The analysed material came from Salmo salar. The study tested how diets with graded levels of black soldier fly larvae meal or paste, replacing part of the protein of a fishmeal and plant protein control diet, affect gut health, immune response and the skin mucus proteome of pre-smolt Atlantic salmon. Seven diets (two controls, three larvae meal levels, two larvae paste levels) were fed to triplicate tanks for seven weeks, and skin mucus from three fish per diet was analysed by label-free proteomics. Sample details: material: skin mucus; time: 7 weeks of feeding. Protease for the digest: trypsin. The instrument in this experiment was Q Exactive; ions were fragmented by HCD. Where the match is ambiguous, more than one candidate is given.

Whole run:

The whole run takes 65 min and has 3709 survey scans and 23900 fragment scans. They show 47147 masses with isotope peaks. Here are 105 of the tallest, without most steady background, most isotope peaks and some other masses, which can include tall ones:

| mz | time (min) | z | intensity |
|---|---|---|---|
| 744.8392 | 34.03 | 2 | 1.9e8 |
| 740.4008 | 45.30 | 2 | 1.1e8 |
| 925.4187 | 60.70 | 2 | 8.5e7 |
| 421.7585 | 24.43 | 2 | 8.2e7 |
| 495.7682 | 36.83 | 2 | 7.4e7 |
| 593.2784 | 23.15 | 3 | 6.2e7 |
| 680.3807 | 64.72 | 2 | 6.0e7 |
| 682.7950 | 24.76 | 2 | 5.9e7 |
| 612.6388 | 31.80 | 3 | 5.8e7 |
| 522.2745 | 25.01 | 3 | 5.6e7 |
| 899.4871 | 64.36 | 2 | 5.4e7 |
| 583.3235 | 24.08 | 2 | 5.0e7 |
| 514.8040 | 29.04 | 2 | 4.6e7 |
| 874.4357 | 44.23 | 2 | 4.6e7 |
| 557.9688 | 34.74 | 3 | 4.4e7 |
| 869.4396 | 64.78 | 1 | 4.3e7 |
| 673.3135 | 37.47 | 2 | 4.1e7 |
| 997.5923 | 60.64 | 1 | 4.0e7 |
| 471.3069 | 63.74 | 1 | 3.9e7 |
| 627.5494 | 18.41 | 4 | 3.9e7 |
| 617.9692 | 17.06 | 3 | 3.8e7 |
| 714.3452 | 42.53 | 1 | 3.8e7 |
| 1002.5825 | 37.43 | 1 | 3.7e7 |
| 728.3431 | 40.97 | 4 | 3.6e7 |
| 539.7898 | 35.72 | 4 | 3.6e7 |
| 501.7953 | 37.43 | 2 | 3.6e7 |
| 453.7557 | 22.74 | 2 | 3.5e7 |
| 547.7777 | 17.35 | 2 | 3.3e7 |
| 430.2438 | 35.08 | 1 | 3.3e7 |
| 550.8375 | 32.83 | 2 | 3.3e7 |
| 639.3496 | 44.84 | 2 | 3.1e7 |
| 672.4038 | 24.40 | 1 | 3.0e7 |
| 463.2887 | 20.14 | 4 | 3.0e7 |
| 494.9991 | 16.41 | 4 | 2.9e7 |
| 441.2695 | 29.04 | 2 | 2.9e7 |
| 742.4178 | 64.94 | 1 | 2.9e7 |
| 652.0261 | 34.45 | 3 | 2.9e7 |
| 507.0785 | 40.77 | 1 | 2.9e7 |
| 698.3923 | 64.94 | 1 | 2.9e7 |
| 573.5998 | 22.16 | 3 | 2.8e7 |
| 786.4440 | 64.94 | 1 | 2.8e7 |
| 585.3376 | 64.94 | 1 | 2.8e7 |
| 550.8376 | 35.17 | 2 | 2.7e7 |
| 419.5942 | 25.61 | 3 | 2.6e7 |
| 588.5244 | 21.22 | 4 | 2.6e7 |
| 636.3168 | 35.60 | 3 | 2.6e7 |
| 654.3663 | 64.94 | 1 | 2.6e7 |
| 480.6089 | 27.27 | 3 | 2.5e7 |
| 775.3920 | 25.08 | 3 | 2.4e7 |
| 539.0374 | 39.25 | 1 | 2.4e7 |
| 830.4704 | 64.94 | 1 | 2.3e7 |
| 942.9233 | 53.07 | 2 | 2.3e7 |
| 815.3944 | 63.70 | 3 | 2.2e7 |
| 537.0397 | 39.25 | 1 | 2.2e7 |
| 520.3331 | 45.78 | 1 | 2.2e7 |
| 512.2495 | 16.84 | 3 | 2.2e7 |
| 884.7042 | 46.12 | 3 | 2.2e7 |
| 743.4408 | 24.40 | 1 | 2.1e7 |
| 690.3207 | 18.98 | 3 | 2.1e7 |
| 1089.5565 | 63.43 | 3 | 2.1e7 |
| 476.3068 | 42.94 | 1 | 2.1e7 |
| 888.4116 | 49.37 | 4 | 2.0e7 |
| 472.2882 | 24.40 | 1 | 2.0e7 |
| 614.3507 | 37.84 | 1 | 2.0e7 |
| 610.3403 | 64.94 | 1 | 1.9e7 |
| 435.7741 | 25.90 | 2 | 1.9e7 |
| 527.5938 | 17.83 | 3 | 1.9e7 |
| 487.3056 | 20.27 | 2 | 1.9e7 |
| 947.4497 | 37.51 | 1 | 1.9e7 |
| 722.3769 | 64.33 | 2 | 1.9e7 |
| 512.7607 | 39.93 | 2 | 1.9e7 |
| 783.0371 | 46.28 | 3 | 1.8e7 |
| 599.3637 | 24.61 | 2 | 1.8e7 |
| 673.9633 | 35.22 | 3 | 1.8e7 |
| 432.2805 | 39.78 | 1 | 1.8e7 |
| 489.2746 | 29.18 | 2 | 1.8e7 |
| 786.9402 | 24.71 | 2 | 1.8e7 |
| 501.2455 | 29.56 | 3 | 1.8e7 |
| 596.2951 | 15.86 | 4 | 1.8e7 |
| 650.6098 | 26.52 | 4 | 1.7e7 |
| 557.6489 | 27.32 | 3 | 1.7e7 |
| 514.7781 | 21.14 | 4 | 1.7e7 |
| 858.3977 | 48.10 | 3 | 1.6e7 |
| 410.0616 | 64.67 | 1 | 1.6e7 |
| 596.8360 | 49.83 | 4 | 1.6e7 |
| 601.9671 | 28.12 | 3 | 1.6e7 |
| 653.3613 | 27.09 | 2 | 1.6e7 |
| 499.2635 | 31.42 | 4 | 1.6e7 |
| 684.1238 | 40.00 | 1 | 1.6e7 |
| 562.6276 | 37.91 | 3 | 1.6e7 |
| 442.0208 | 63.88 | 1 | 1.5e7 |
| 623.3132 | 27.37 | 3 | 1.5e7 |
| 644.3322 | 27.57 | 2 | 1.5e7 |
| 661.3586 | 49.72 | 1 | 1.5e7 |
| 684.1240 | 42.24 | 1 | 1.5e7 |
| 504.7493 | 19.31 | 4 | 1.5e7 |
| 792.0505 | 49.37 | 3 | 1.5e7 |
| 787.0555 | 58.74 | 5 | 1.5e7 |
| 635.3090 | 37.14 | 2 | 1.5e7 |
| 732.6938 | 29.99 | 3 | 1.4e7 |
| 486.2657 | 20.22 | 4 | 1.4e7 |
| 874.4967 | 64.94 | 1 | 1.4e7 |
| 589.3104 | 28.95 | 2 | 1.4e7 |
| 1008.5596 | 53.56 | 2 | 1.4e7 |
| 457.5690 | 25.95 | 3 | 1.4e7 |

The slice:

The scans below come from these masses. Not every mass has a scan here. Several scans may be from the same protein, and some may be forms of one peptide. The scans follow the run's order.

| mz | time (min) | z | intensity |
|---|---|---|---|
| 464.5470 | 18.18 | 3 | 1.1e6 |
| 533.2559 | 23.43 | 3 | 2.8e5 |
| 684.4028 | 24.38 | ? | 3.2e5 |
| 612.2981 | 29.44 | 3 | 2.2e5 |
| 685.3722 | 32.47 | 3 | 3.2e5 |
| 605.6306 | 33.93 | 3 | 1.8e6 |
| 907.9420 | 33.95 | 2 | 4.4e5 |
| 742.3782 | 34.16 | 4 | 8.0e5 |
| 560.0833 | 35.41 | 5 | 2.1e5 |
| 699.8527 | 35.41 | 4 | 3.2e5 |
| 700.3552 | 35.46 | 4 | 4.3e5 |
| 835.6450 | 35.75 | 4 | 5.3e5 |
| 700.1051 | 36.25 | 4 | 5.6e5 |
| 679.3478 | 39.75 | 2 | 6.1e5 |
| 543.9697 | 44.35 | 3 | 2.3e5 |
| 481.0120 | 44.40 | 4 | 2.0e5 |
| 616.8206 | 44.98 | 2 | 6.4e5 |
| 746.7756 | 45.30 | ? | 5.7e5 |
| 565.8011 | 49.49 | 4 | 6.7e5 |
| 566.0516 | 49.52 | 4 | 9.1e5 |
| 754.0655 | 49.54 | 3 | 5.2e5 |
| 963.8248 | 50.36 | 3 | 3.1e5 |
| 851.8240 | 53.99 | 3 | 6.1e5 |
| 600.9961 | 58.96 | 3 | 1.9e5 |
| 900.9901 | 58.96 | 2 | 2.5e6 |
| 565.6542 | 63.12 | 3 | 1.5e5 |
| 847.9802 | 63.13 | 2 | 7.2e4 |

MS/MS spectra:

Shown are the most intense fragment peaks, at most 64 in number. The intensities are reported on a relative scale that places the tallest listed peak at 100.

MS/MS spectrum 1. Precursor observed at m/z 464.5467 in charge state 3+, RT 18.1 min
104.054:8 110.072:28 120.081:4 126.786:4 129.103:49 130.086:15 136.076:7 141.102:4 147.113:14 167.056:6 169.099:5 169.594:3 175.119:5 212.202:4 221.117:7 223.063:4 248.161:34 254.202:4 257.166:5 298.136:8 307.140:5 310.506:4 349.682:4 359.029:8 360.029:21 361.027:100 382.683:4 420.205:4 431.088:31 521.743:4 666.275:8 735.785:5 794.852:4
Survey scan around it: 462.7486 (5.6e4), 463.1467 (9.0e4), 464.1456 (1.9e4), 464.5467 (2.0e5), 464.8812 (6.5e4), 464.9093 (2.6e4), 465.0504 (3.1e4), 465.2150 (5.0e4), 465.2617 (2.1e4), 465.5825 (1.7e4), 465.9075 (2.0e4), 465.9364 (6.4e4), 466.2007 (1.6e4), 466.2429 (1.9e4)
Peak identities: y1 +K = 147.113; y2 +T = 248.161; y4 +GD = 420.205; y6 +MD = 666.275; b2 +PA = 169.099; b6++ = 307.140; y1-H2O = 129.103; y1-NH3 = 130.086; y10-H2O++ = 521.743; b6-H2O++ = 298.136; a2 = 141.102; imm. M = 104.054; imm. H = 110.072; imm. Y = 136.076
Assignment: PAYHSGLMDGDTK (prob. 99%)
Protein: Actin-related protein 2/3 complex subunit 3 (ARPC3, B5X6M8)

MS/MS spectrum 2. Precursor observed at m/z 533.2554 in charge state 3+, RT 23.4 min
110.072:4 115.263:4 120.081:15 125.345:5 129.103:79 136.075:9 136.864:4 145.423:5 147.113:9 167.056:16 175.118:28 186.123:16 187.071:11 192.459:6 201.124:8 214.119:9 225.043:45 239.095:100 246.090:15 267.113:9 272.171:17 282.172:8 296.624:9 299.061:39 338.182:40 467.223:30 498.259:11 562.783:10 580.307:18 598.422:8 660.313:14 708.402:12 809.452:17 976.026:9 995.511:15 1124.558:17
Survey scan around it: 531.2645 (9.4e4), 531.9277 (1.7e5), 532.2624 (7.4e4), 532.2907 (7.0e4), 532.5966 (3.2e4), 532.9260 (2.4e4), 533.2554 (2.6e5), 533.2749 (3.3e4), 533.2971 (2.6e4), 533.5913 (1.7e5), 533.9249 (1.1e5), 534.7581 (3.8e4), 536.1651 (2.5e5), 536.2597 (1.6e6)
Peak identities: y1 +R = 175.118; y2 +Y = 338.182; y3 +E = 467.223; y4 +I = 580.307; y5 +K = 708.402; y6 +T = 809.452; y8 +GE = 995.511; y8++ = 498.259; y9 +E = 1124.558; y9++ = 562.783; b2 +MN = 246.090; imm. Y = 136.075
Assignment: MNVEEGETKIEYR (prob. 99%)
Protein: rRNA 2'-O-methyltransferase fibrillarin (FBRL, B5X300)

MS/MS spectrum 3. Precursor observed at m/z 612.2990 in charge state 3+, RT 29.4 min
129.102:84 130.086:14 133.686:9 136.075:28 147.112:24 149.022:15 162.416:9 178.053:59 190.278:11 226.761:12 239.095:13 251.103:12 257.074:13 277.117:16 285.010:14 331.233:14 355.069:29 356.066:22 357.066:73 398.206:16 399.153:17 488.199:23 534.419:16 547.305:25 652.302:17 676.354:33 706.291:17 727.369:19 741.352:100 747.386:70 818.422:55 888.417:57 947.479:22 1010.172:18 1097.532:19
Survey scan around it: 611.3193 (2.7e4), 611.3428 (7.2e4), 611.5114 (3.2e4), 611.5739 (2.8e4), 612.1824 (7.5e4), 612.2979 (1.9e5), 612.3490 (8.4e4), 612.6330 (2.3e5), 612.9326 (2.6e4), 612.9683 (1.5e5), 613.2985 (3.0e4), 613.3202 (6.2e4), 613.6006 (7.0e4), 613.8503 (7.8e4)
Peak identities: y1 +K = 147.112; y3 +AI = 331.233; y5 +TD = 547.305; y6 +E = 676.354; y7 +A = 747.386; y8 +A = 818.422; b4 = 398.206; b8 = 741.352; b9 +F = 888.417; y1-H2O = 129.102; y1-NH3 = 130.086; b7-H2O = 652.302; int FE = 277.117
Assignment: KGPDGQSAFEAAETDAIK (prob. 99%)
Protein: Myotrophin (LOC106576424, A0A1S3N0W7)

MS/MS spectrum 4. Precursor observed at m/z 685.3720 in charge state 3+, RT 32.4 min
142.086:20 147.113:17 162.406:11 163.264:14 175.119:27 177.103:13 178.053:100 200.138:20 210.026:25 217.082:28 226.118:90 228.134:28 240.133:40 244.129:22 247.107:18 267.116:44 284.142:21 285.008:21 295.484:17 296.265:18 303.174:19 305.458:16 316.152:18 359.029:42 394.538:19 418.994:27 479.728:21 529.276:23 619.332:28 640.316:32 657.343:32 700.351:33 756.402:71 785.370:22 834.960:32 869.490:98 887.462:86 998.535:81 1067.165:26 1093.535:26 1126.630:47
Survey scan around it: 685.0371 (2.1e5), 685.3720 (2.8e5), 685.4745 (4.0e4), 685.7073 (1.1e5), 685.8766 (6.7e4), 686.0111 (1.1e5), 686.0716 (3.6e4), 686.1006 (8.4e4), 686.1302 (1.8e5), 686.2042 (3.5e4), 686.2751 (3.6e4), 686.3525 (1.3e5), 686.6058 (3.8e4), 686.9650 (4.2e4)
Peak identities: nothing assigned
Assignment: no peptide assigned

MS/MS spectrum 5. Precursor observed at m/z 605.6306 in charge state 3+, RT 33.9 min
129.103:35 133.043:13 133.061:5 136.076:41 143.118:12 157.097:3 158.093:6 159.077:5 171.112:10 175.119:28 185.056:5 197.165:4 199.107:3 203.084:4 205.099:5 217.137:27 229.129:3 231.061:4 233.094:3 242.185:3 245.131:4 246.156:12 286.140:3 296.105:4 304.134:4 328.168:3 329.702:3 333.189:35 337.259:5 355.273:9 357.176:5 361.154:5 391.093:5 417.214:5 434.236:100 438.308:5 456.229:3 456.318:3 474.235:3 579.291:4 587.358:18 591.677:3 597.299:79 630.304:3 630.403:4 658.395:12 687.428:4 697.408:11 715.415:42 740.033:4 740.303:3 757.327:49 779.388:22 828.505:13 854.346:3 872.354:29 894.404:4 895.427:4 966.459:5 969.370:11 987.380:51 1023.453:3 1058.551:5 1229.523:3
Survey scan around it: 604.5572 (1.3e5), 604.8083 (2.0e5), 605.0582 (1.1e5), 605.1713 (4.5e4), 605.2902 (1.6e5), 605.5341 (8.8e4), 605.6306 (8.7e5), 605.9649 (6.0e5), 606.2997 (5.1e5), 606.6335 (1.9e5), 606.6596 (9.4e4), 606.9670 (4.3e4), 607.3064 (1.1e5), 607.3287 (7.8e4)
Peak identities: y1 +R = 175.119; y2 +A = 246.156; y3 +S = 333.189; y4 +T = 434.236; y5 +Y = 597.299; y6 +C(cam) = 757.327; y7 +D = 872.354; y8 +D = 987.380; b2 +KL = 242.185; b3 +L = 355.273; b4 +T = 456.318; b5 +M = 587.358; b6 +A = 658.395; b6++ = 329.702; b7 +G = 715.415; b8 +I = 828.505; b10 +DD = 1058.551; y1-NH3 = 158.093; y2-NH3 = 229.129; y4-NH3 = 417.214; y5-H2O = 579.291; y6-NH3 = 740.303; y7-H2O = 854.346; y8-H2O = 969.370; b3-H2O = 337.259; b4-H2O = 438.308; b7-H2O = 697.408; a6 = 630.403; int GI-CO = 143.118; int SA = 159.077; int GI = 171.112; int MA = 203.084; int TM-CO = 205.099; int DD = 231.061; int TM = 233.094; int GID = 286.140; int TMA = 304.134; int AGID = 357.176; int TMAG = 361.154; int DDC(cam) = 391.093; imm. C(cam) = 133.043; imm. Y = 136.076
Assignment: KLLTMAGIDDC(cam)YTSAR (prob. 99%)
Protein: Small ribosomal subunit protein uS5 (rps2, B5DGA8)

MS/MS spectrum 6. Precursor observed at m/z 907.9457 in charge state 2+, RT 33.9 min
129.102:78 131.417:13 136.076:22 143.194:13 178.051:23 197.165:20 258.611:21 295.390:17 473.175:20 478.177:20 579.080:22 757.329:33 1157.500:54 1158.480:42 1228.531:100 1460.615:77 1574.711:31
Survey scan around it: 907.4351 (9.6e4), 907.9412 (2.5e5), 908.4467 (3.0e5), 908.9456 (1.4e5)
Peak identities: y6 = 757.329; y10 = 1157.500; y11 +A = 1228.531; y13 +TM = 1460.615; imm. Y = 136.076
Assignment: KLLTMAGIDDC(cam)YTSAR (prob. 90%)
Protein: Small ribosomal subunit protein uS5 (rps2, B5DGA8)

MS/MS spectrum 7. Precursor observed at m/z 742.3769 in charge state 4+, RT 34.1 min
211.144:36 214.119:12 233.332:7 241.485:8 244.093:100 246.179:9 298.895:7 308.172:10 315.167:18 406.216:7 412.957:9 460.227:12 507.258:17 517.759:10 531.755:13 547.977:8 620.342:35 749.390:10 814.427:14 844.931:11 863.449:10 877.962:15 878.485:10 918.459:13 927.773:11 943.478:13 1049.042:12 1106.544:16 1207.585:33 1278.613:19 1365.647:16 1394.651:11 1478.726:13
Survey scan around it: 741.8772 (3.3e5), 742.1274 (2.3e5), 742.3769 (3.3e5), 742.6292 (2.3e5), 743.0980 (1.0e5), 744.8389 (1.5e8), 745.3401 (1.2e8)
Peak identities: y2 +VK = 246.179; y3 +C(cam) = 406.216; y4 +T = 507.258; y5 +L = 620.342; y7 +GH = 814.427; y8 +E = 943.478; y9 +Y = 1106.544; y10 +T = 1207.585; y11 +A = 1278.613; y12 +S = 1365.647; y13 +L = 1478.726; y15++ +PL = 844.931; y19++ = 1049.042; b3 +GAD = 244.093; b11++ = 531.755; int PL = 211.144; int VN = 214.119; int HGI = 308.172
Assignment: GADVNAPDKHGITPLLSATYEGHLTC(cam)VK isolated at M+2 (prob. 95%)
Protein: Myotrophin (LOC106576424, A0A1S3N0W7)

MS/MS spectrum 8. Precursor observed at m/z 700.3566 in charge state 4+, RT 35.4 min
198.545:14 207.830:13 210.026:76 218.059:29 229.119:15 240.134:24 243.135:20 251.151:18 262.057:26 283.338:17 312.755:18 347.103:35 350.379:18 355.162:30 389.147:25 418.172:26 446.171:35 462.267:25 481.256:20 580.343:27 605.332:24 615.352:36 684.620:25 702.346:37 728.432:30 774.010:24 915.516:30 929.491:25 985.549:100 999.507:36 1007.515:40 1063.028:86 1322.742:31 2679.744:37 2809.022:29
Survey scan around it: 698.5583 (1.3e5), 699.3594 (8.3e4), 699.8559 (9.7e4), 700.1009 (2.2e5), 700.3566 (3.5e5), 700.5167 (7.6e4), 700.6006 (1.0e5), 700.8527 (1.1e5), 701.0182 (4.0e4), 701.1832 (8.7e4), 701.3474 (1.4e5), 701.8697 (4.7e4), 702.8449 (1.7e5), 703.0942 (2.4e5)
Peak identities: y5 = 615.352; y6 +I = 728.432; y8 +AW = 985.549; y11 +SHL = 1322.742; y19++ = 1063.028; int C(cam)EV = 389.147
Assignment: IGC(cam)EVIGASTDSHFSHLAWINTPRK isolated at M+2 (prob. 60%)
Protein: Peroxiredoxin-1 (PRDX1, B5X7X7), if the peptide is right

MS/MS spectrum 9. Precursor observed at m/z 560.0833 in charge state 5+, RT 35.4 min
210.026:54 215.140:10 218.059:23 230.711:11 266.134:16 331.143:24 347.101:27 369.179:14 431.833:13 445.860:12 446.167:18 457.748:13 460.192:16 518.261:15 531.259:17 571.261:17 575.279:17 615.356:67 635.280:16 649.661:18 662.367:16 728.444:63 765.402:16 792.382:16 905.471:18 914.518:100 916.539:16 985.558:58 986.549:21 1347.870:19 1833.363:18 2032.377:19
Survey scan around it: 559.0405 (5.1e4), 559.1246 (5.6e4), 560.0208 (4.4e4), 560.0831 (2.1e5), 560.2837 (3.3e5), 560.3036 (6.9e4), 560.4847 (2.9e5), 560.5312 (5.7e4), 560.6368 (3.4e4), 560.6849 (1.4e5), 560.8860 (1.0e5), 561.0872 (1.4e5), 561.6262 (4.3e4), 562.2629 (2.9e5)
Peak identities: y5 = 615.356; y6 +I = 728.444; y7 +W = 914.518; y8 +A = 985.558; b3 +IGC(cam) = 331.143; b4 +E = 460.192; int GC(cam) = 218.059; int GC(cam)E = 347.101; int GC(cam)EV = 446.167
Assignment: IGC(cam)EVIGASTDSHFSHLAWINTPRK (prob. 90%)
Protein: Peroxiredoxin-1 (PRDX1, B5X7X7)

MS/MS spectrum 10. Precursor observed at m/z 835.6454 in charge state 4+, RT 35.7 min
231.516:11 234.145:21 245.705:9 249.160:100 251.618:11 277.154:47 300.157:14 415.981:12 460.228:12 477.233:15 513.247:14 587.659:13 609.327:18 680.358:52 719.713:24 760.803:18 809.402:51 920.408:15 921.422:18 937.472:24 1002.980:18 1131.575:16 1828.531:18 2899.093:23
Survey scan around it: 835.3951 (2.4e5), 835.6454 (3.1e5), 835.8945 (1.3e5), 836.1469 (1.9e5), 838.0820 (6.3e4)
Peak identities: y2 +SK = 234.145; y5 +FDI = 609.327; y6 +A = 680.358; y7 +E = 809.402; y8 +Q = 937.472; b2 +YL = 277.154; b4 +AE = 477.233; y8-H2O++ = 460.228; a2 = 249.160; int AEV = 300.157
Assignment: YLAEVASGDDKKETISNSQDSYQEAFDISK isolated at M+1 (prob. 60%)
Protein: 14-3-3 protein zeta (1433Z, B5XDU3), if the peptide is right

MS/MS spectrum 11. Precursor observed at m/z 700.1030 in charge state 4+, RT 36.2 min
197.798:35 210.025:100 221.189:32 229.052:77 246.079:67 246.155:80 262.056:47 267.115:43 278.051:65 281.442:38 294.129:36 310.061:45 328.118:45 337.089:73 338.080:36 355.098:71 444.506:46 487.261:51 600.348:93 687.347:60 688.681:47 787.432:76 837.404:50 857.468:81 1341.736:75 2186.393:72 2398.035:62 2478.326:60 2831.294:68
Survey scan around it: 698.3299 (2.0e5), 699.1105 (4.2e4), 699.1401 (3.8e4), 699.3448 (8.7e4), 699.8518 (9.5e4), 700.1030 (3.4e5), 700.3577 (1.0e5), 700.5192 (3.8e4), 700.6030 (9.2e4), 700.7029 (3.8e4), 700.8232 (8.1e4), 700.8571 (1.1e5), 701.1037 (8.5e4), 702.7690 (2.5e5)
Peak identities: y4 = 487.261; y5 +I = 600.348; b6 = 687.347; b8 +IG = 857.468
Assignment: KIGC(cam)EVIGASTDSHFSHLAWINTPR isolated at M+1 (prob. 60%)
Protein: Peroxiredoxin-1 (PRDX1, B5X7X7), if the peptide is right

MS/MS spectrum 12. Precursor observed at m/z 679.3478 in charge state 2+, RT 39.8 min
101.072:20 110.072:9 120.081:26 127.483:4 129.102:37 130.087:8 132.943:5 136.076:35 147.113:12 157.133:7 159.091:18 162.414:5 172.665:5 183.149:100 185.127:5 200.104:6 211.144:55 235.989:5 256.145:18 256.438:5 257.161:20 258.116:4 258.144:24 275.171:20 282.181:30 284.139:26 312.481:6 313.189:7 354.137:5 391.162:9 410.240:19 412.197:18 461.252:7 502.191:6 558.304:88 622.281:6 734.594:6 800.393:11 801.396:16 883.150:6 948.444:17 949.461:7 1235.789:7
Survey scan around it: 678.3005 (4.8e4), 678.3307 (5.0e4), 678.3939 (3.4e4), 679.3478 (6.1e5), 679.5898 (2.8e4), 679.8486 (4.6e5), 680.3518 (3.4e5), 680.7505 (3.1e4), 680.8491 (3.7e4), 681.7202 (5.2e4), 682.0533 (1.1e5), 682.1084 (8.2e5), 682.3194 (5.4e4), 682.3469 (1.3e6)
Peak identities: y1 +K = 147.113; y2 +Q = 275.171; y3 +W = 461.252; y4 +P = 558.304; y7 +GAD = 801.396; b2 +PL = 211.144; b3 +A = 282.181; b4 +Q = 410.240; b8 = 800.393; y1-H2O = 129.102; y1-NH3 = 130.087; y2-H2O = 257.161; y2-NH3 = 258.144; a2 = 183.149; int LA-CO = 157.133; int LA = 185.127; int AQ = 200.104; int PW-CO = 256.145; int PW = 284.139; int LAQ = 313.189; int FGAD = 391.162; int PWQ = 412.197; imm. Q = 101.072; imm. F = 120.081; imm. W = 159.091
Assignment: PLAQFGADPWQK (prob. 99%)
Protein: Ribosomal protein S6 kinase (LOC106563584, A0ABM3CHM3)

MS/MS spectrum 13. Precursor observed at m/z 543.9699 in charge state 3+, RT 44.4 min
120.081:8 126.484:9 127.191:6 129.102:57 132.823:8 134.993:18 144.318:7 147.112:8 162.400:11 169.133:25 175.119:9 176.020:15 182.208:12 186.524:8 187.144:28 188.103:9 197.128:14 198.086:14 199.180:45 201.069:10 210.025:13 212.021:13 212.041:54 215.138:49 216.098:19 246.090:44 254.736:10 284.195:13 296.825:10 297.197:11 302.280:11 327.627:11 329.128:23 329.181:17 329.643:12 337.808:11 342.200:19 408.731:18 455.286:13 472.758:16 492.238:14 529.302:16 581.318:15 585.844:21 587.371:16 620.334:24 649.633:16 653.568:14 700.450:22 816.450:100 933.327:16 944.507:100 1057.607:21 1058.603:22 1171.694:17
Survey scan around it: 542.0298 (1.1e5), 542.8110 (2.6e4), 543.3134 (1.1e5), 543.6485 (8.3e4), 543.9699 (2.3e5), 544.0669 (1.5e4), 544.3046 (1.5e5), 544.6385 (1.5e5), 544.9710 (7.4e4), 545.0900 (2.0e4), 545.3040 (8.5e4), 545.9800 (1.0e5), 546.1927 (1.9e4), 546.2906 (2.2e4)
Peak identities: y1 +R = 175.119; y3 +MW = 492.238; y4 +K = 620.334; y6 +PV = 816.450; y6++ = 408.731; y8 +GA = 944.507; y8++ = 472.758; y9++ +L = 529.302; y10++ +L = 585.844; b2 +MN = 246.090; b3-H2O = 329.128; int LLG = 284.195; int NTI = 329.181
Assignment: MNTILLGAPVKMWR (prob. 99%)
Protein: Protein LEG1 homolog (LOC106607754, A0A1S3S853)

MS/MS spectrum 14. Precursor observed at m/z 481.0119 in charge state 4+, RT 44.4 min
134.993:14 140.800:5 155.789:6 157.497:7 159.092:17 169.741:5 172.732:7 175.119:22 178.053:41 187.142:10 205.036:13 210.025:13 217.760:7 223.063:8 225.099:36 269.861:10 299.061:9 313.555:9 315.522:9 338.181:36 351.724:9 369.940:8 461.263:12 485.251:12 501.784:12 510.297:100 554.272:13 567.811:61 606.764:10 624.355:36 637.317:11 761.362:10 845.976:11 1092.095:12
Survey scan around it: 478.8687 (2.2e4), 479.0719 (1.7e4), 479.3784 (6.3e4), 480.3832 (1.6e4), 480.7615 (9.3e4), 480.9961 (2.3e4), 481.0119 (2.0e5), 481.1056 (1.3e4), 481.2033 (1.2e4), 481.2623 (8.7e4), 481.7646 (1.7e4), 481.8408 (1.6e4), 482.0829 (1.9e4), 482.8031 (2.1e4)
Peak identities: y1 +R = 175.119; y7++ = 510.297; y8++ +D = 567.811; y9++ +I = 624.355; b2 +HS = 225.099; b3 +L = 338.181; b4 +F = 485.251; y3-NH3 = 461.263; y5-NH3++ = 351.724; y7-NH3++ = 501.784; b5-H2O = 554.272; imm. W = 159.092
Assignment: HSLFSTIDWNKLFRR isolated at M+1 (prob. 99%)
Protein: Ribosomal protein S6 kinase (LOC106563584, A0ABM3CHM3)

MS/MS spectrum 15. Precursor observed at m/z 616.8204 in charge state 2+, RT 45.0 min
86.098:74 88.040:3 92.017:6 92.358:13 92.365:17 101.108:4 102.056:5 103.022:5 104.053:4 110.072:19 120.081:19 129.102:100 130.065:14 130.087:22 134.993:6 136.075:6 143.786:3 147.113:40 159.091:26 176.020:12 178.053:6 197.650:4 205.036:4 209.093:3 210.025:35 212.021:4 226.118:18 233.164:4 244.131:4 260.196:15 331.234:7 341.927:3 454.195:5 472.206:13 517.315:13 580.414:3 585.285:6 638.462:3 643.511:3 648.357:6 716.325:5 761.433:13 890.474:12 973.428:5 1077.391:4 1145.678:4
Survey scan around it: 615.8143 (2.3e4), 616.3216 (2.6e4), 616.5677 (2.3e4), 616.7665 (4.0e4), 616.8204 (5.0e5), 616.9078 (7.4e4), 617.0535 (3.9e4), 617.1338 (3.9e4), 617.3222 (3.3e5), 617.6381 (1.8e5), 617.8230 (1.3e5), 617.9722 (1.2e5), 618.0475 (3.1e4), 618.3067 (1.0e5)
Peak identities: y1 +K = 147.113; y2 +L = 260.196; y3 +A = 331.234; y4 +W = 517.315; y5 +M = 648.357; y6 +L = 761.433; y7 +E = 890.474; b4 = 472.206; b5 +L = 585.285; b6 +M = 716.325; b8 +WA = 973.428; y1-H2O = 129.102; y1-NH3 = 130.087; b4-H2O = 454.195; int DK = 244.131; imm. L/I = 86.098; imm. D = 88.040; imm. K = 101.108; imm. E = 102.056; imm. M = 104.053; imm. W = 159.091
Assignment: (ac)-GDKELMWALK (prob. 99%)
Protein: Myotrophin (LOC106576424, A0A1S3N0W7)

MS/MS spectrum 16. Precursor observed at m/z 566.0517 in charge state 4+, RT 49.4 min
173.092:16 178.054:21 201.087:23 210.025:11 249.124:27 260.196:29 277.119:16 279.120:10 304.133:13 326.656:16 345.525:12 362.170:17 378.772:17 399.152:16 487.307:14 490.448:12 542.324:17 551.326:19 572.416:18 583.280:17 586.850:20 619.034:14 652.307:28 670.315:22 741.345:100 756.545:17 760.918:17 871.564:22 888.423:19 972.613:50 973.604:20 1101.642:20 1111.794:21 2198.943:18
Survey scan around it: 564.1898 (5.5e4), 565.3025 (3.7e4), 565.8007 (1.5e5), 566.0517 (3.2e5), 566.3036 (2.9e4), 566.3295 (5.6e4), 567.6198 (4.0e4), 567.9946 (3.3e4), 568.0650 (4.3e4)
Peak identities: y2 +LK = 260.196; y5 +KAL = 572.416; y7 +AI = 756.545; y7++ = 378.772; y8 +D = 871.564; y9 +T = 972.613; y10 +E = 1101.642; y10++ = 551.326; y11++ +A = 586.850; b6 = 583.280; b7 +S = 670.315; b8 +A = 741.345; b9 +F = 888.423; y10-H2O++ = 542.324; b7-H2O = 652.307; b7-H2O++ = 326.656; b8-H2O++ = 362.170; int EA-CO = 173.092; int EA = 201.087; int FE-CO = 249.124; int FE = 277.119
Assignment: KGPDGQSAFEAAETDAIKALLK isolated at M+1 (prob. 99%)
Protein: Myotrophin (LOC106576424, A0A1S3N0W7)

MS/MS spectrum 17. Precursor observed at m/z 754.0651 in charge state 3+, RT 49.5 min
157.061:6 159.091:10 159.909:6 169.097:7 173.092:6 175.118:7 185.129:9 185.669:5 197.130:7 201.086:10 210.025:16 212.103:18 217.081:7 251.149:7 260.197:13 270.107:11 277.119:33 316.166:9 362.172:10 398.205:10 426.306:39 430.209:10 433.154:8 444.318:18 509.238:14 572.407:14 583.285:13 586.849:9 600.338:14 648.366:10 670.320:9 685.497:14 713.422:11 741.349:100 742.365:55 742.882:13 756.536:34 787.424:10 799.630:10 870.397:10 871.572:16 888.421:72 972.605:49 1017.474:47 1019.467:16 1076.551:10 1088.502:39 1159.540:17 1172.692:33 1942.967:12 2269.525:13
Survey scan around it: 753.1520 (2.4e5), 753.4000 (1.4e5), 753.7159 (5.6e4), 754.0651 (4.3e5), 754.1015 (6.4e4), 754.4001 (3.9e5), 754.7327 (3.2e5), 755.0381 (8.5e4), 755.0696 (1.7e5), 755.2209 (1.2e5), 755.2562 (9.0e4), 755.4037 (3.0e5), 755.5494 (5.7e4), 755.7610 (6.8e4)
Relative to scan 3, this peptide measures about 425.30 Da heavier. The peaks in common include scan 3's b4, b8 and b9. Moved by the same mass: scan 3's y1 to 572.407 (y5 here), y3 to 756.536 (y7 here), y5 to 972.605 (y9 here), y7 to 1172.692 (y11 here).
Peak identities: y2 +LK = 260.197; y4 +AL = 444.318; y5 +K = 572.407; y6 +I = 685.497; y7 +A = 756.536; y8 +D = 871.572; y9 +T = 972.605; y11 +AE = 1172.692; y11++ = 586.849; b4 = 398.205; b6 +GQ = 583.285; b7 +S = 670.320; b8 +A = 741.349; b9 +F = 888.421; b10 +E = 1017.474; b10++ = 509.238; b11 +A = 1088.502; b12 +A = 1159.540; y4-H2O = 426.306; y15-NH3++ = 787.424; b2-NH3 = 169.097; b8-H2O++ = 362.172; b9-H2O = 870.397; int EA-CO = 173.092; int AI = 185.129; int EA = 201.086; int TD = 217.081; int GPD = 270.107; int FE = 277.119
Assignment: KGPDGQSAFEAAETDAIKALLK (prob. 99%)
Protein: Myotrophin (LOC106576424, A0A1S3N0W7)

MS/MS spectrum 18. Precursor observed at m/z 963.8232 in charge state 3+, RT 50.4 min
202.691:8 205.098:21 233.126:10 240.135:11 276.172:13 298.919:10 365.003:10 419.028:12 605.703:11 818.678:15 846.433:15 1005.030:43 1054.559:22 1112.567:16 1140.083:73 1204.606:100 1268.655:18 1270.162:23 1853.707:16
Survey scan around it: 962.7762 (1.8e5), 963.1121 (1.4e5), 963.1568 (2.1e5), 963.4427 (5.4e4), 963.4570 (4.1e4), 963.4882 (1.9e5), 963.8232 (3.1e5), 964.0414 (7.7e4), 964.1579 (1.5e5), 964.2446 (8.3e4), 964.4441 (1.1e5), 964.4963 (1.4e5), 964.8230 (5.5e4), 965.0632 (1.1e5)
Peak identities: nothing assigned
Assignment: unidentified

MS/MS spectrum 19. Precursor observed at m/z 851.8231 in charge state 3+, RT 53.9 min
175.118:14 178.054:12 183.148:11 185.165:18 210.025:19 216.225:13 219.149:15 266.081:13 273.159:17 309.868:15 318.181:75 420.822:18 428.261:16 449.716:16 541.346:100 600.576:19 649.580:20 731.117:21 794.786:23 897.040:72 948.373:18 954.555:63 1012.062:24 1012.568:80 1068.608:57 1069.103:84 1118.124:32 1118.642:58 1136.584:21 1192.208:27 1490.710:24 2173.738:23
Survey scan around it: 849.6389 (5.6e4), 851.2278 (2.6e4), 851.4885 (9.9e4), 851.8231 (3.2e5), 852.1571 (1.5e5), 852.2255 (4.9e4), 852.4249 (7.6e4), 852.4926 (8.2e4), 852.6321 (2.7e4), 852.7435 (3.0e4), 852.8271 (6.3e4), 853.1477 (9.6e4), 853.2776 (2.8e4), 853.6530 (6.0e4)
Peak identities: y1 +R = 175.118; y4 +PVG = 428.261; y5 +L = 541.346; y16++ = 897.040; y17++ +D = 954.555; y18++ +D = 1012.062; y19++ +I = 1068.608; y21+++ +FV = 794.786; b3 +GLF = 318.181; y18++ isotope = 1012.568; y19++ isotope = 1069.103
Assignment: GLFVIDDKGILRQITINDLPVGR isolated at M+1 (prob. 90%)
Protein: Peroxiredoxin-1 (PRDX1, B5X7X7)

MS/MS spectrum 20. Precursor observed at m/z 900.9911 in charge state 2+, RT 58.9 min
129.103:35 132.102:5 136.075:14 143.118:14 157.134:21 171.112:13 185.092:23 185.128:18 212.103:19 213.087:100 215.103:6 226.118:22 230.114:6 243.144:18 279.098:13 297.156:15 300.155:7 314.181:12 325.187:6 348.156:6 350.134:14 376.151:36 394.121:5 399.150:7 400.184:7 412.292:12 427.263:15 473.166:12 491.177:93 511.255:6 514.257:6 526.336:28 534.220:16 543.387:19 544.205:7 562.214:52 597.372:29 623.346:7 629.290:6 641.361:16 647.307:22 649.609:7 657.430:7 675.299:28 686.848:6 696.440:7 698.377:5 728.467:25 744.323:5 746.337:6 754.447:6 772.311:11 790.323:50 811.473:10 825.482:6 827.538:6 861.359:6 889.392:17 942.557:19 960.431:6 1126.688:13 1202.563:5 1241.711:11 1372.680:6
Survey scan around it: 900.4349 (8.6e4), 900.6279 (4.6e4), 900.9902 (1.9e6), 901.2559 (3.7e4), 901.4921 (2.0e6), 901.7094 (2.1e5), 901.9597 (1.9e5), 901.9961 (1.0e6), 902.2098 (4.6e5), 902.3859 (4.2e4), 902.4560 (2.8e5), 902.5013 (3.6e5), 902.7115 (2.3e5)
Peak identities: y1 +I = 132.102; y5 = 543.387; y6 +N = 657.430; y7 +A = 728.467; y8 +V = 827.538; y9 +D = 942.557; y11 +AL = 1126.688; y12 +D = 1241.711; b2 +LA = 185.128; b6 = 675.299; b7 +A = 746.337; a2 = 157.134; a6 = 647.307; imm. Y = 136.075
Assignment: LAPDYDALDVANKIGII (prob. 99%)
Protein: Large ribosomal subunit protein uL23 (RL23A, B5XDA7)

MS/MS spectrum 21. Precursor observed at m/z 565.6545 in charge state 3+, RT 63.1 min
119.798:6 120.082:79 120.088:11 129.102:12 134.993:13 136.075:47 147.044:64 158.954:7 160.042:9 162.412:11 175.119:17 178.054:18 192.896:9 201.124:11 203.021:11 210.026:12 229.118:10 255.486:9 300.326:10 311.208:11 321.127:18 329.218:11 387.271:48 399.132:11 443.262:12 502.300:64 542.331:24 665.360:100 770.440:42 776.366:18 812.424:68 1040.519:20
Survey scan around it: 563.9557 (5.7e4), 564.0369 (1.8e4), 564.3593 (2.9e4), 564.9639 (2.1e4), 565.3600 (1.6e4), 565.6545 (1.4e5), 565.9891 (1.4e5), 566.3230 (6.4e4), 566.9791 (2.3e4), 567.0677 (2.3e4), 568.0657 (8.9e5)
Peak identities: y1 +R = 175.119; y3 +LV = 387.271; y4 +D = 502.300; y5 +Y = 665.360; y6 +F = 812.424; b3 +SKI = 329.218; b4 +N = 443.262; b5 +V = 542.331; b7 +LD = 770.440; b3-H2O = 311.208; int LD-CO = 201.124; int LD = 229.118; imm. F = 120.082; imm. Y = 136.075
Assignment: SKINVLDIFYDLVR (prob. 99%)
Protein: a variant or close relative of small monomeric GTPase (LOC106576640, A0ABM3F4Y8)

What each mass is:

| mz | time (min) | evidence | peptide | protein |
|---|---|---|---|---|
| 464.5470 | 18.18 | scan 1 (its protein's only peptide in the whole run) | PAYHSGLMDGDTK | ARPC3 (rests on one peptide) |
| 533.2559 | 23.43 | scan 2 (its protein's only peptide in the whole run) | MNVEEGETKIEYR | FBRL (rests on one peptide) |
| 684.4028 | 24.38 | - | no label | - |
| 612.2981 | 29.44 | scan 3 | KGPDGQSAFEAAETDAIK | Myotrophin (A0A1S3N0W7) |
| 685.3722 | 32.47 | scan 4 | no label | - |
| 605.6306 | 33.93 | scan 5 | KLLTMAGIDDC(cam)YTSAR | rps2 |
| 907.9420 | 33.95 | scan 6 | KLLTMAGIDDC(cam)YTSAR | rps2 |
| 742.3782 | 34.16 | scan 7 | GADVNAPDKHGITPLLSATYEGHLTC(cam)VK isolated at M+2 | Myotrophin (A0A1S3N0W7) |
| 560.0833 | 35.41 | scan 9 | IGC(cam)EVIGASTDSHFSHLAWINTPRK | PRDX1 |
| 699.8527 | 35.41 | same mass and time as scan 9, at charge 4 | IGC(cam)EVIGASTDSHFSHLAWINTPRK | PRDX1 |
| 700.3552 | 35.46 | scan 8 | IGC(cam)EVIGASTDSHFSHLAWINTPRK isolated at M+2 (uncertain) | PRDX1, if the peptide is right |
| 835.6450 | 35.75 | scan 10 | YLAEVASGDDKKETISNSQDSYQEAFDISK isolated at M+1 (uncertain) | 14-3-3 protein zeta (B5XDU3), if the peptide is right |
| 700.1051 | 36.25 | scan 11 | KIGC(cam)EVIGASTDSHFSHLAWINTPR isolated at M+1 (uncertain) | PRDX1, if the peptide is right |
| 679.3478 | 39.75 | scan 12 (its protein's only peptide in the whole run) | PLAQFGADPWQK | Ribosomal protein S6 kinase (A0ABM3CHM3) (rests on one peptide) |
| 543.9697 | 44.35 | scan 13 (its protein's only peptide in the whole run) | MNTILLGAPVKMWR | Protein LEG1 homolog (A0A1S3S853) (rests on one peptide) |
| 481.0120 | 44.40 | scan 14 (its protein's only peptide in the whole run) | HSLFSTIDWNKLFRR isolated at M+1 | Ribosomal protein S6 kinase (A0ABM3CHM3) (rests on one peptide) |
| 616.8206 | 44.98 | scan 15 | (ac)-GDKELMWALK | Myotrophin (A0A1S3N0W7) |
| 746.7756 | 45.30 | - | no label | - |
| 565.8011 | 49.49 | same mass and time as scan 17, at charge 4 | KGPDGQSAFEAAETDAIKALLK | Myotrophin (A0A1S3N0W7) |
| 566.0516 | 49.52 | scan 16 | KGPDGQSAFEAAETDAIKALLK isolated at M+1 | Myotrophin (A0A1S3N0W7) |
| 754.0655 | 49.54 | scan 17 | KGPDGQSAFEAAETDAIKALLK | Myotrophin (A0A1S3N0W7) |
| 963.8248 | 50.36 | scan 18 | no label | - |
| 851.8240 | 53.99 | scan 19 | GLFVIDDKGILRQITINDLPVGR isolated at M+1 | PRDX1 |
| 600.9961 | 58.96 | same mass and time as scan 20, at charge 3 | LAPDYDALDVANKIGII | RL23A |
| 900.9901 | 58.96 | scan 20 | LAPDYDALDVANKIGII | RL23A |
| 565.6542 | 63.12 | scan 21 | SKINVLDIFYDLVR | a variant or close relative of small monomeric GTPase (A0ABM3F4Y8) |
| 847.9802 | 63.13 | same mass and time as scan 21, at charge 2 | SKINVLDIFYDLVR | a variant or close relative of small monomeric GTPase (A0ABM3F4Y8) |

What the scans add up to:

- Scans 3, 7, 15, 16 and 17: 4 peptides of Myotrophin (LOC106576424, A0A1S3N0W7). These scans cover residues 2-11, 57-84 and 96-117 of its 117 residues.
- Scans 9 and 19: 2 peptides of Peroxiredoxin-1 (PRDX1, B5X7X7). These scans cover residues 68-92 and 128-150 of its 197 residues. Scans 8 and 11 may belong here too.
- Scans 12 and 14: 2 peptides of Ribosomal protein S6 kinase (LOC106563584, A0ABM3CHM3). These scans cover residues 2-13 and 322-336 of its 738 residues.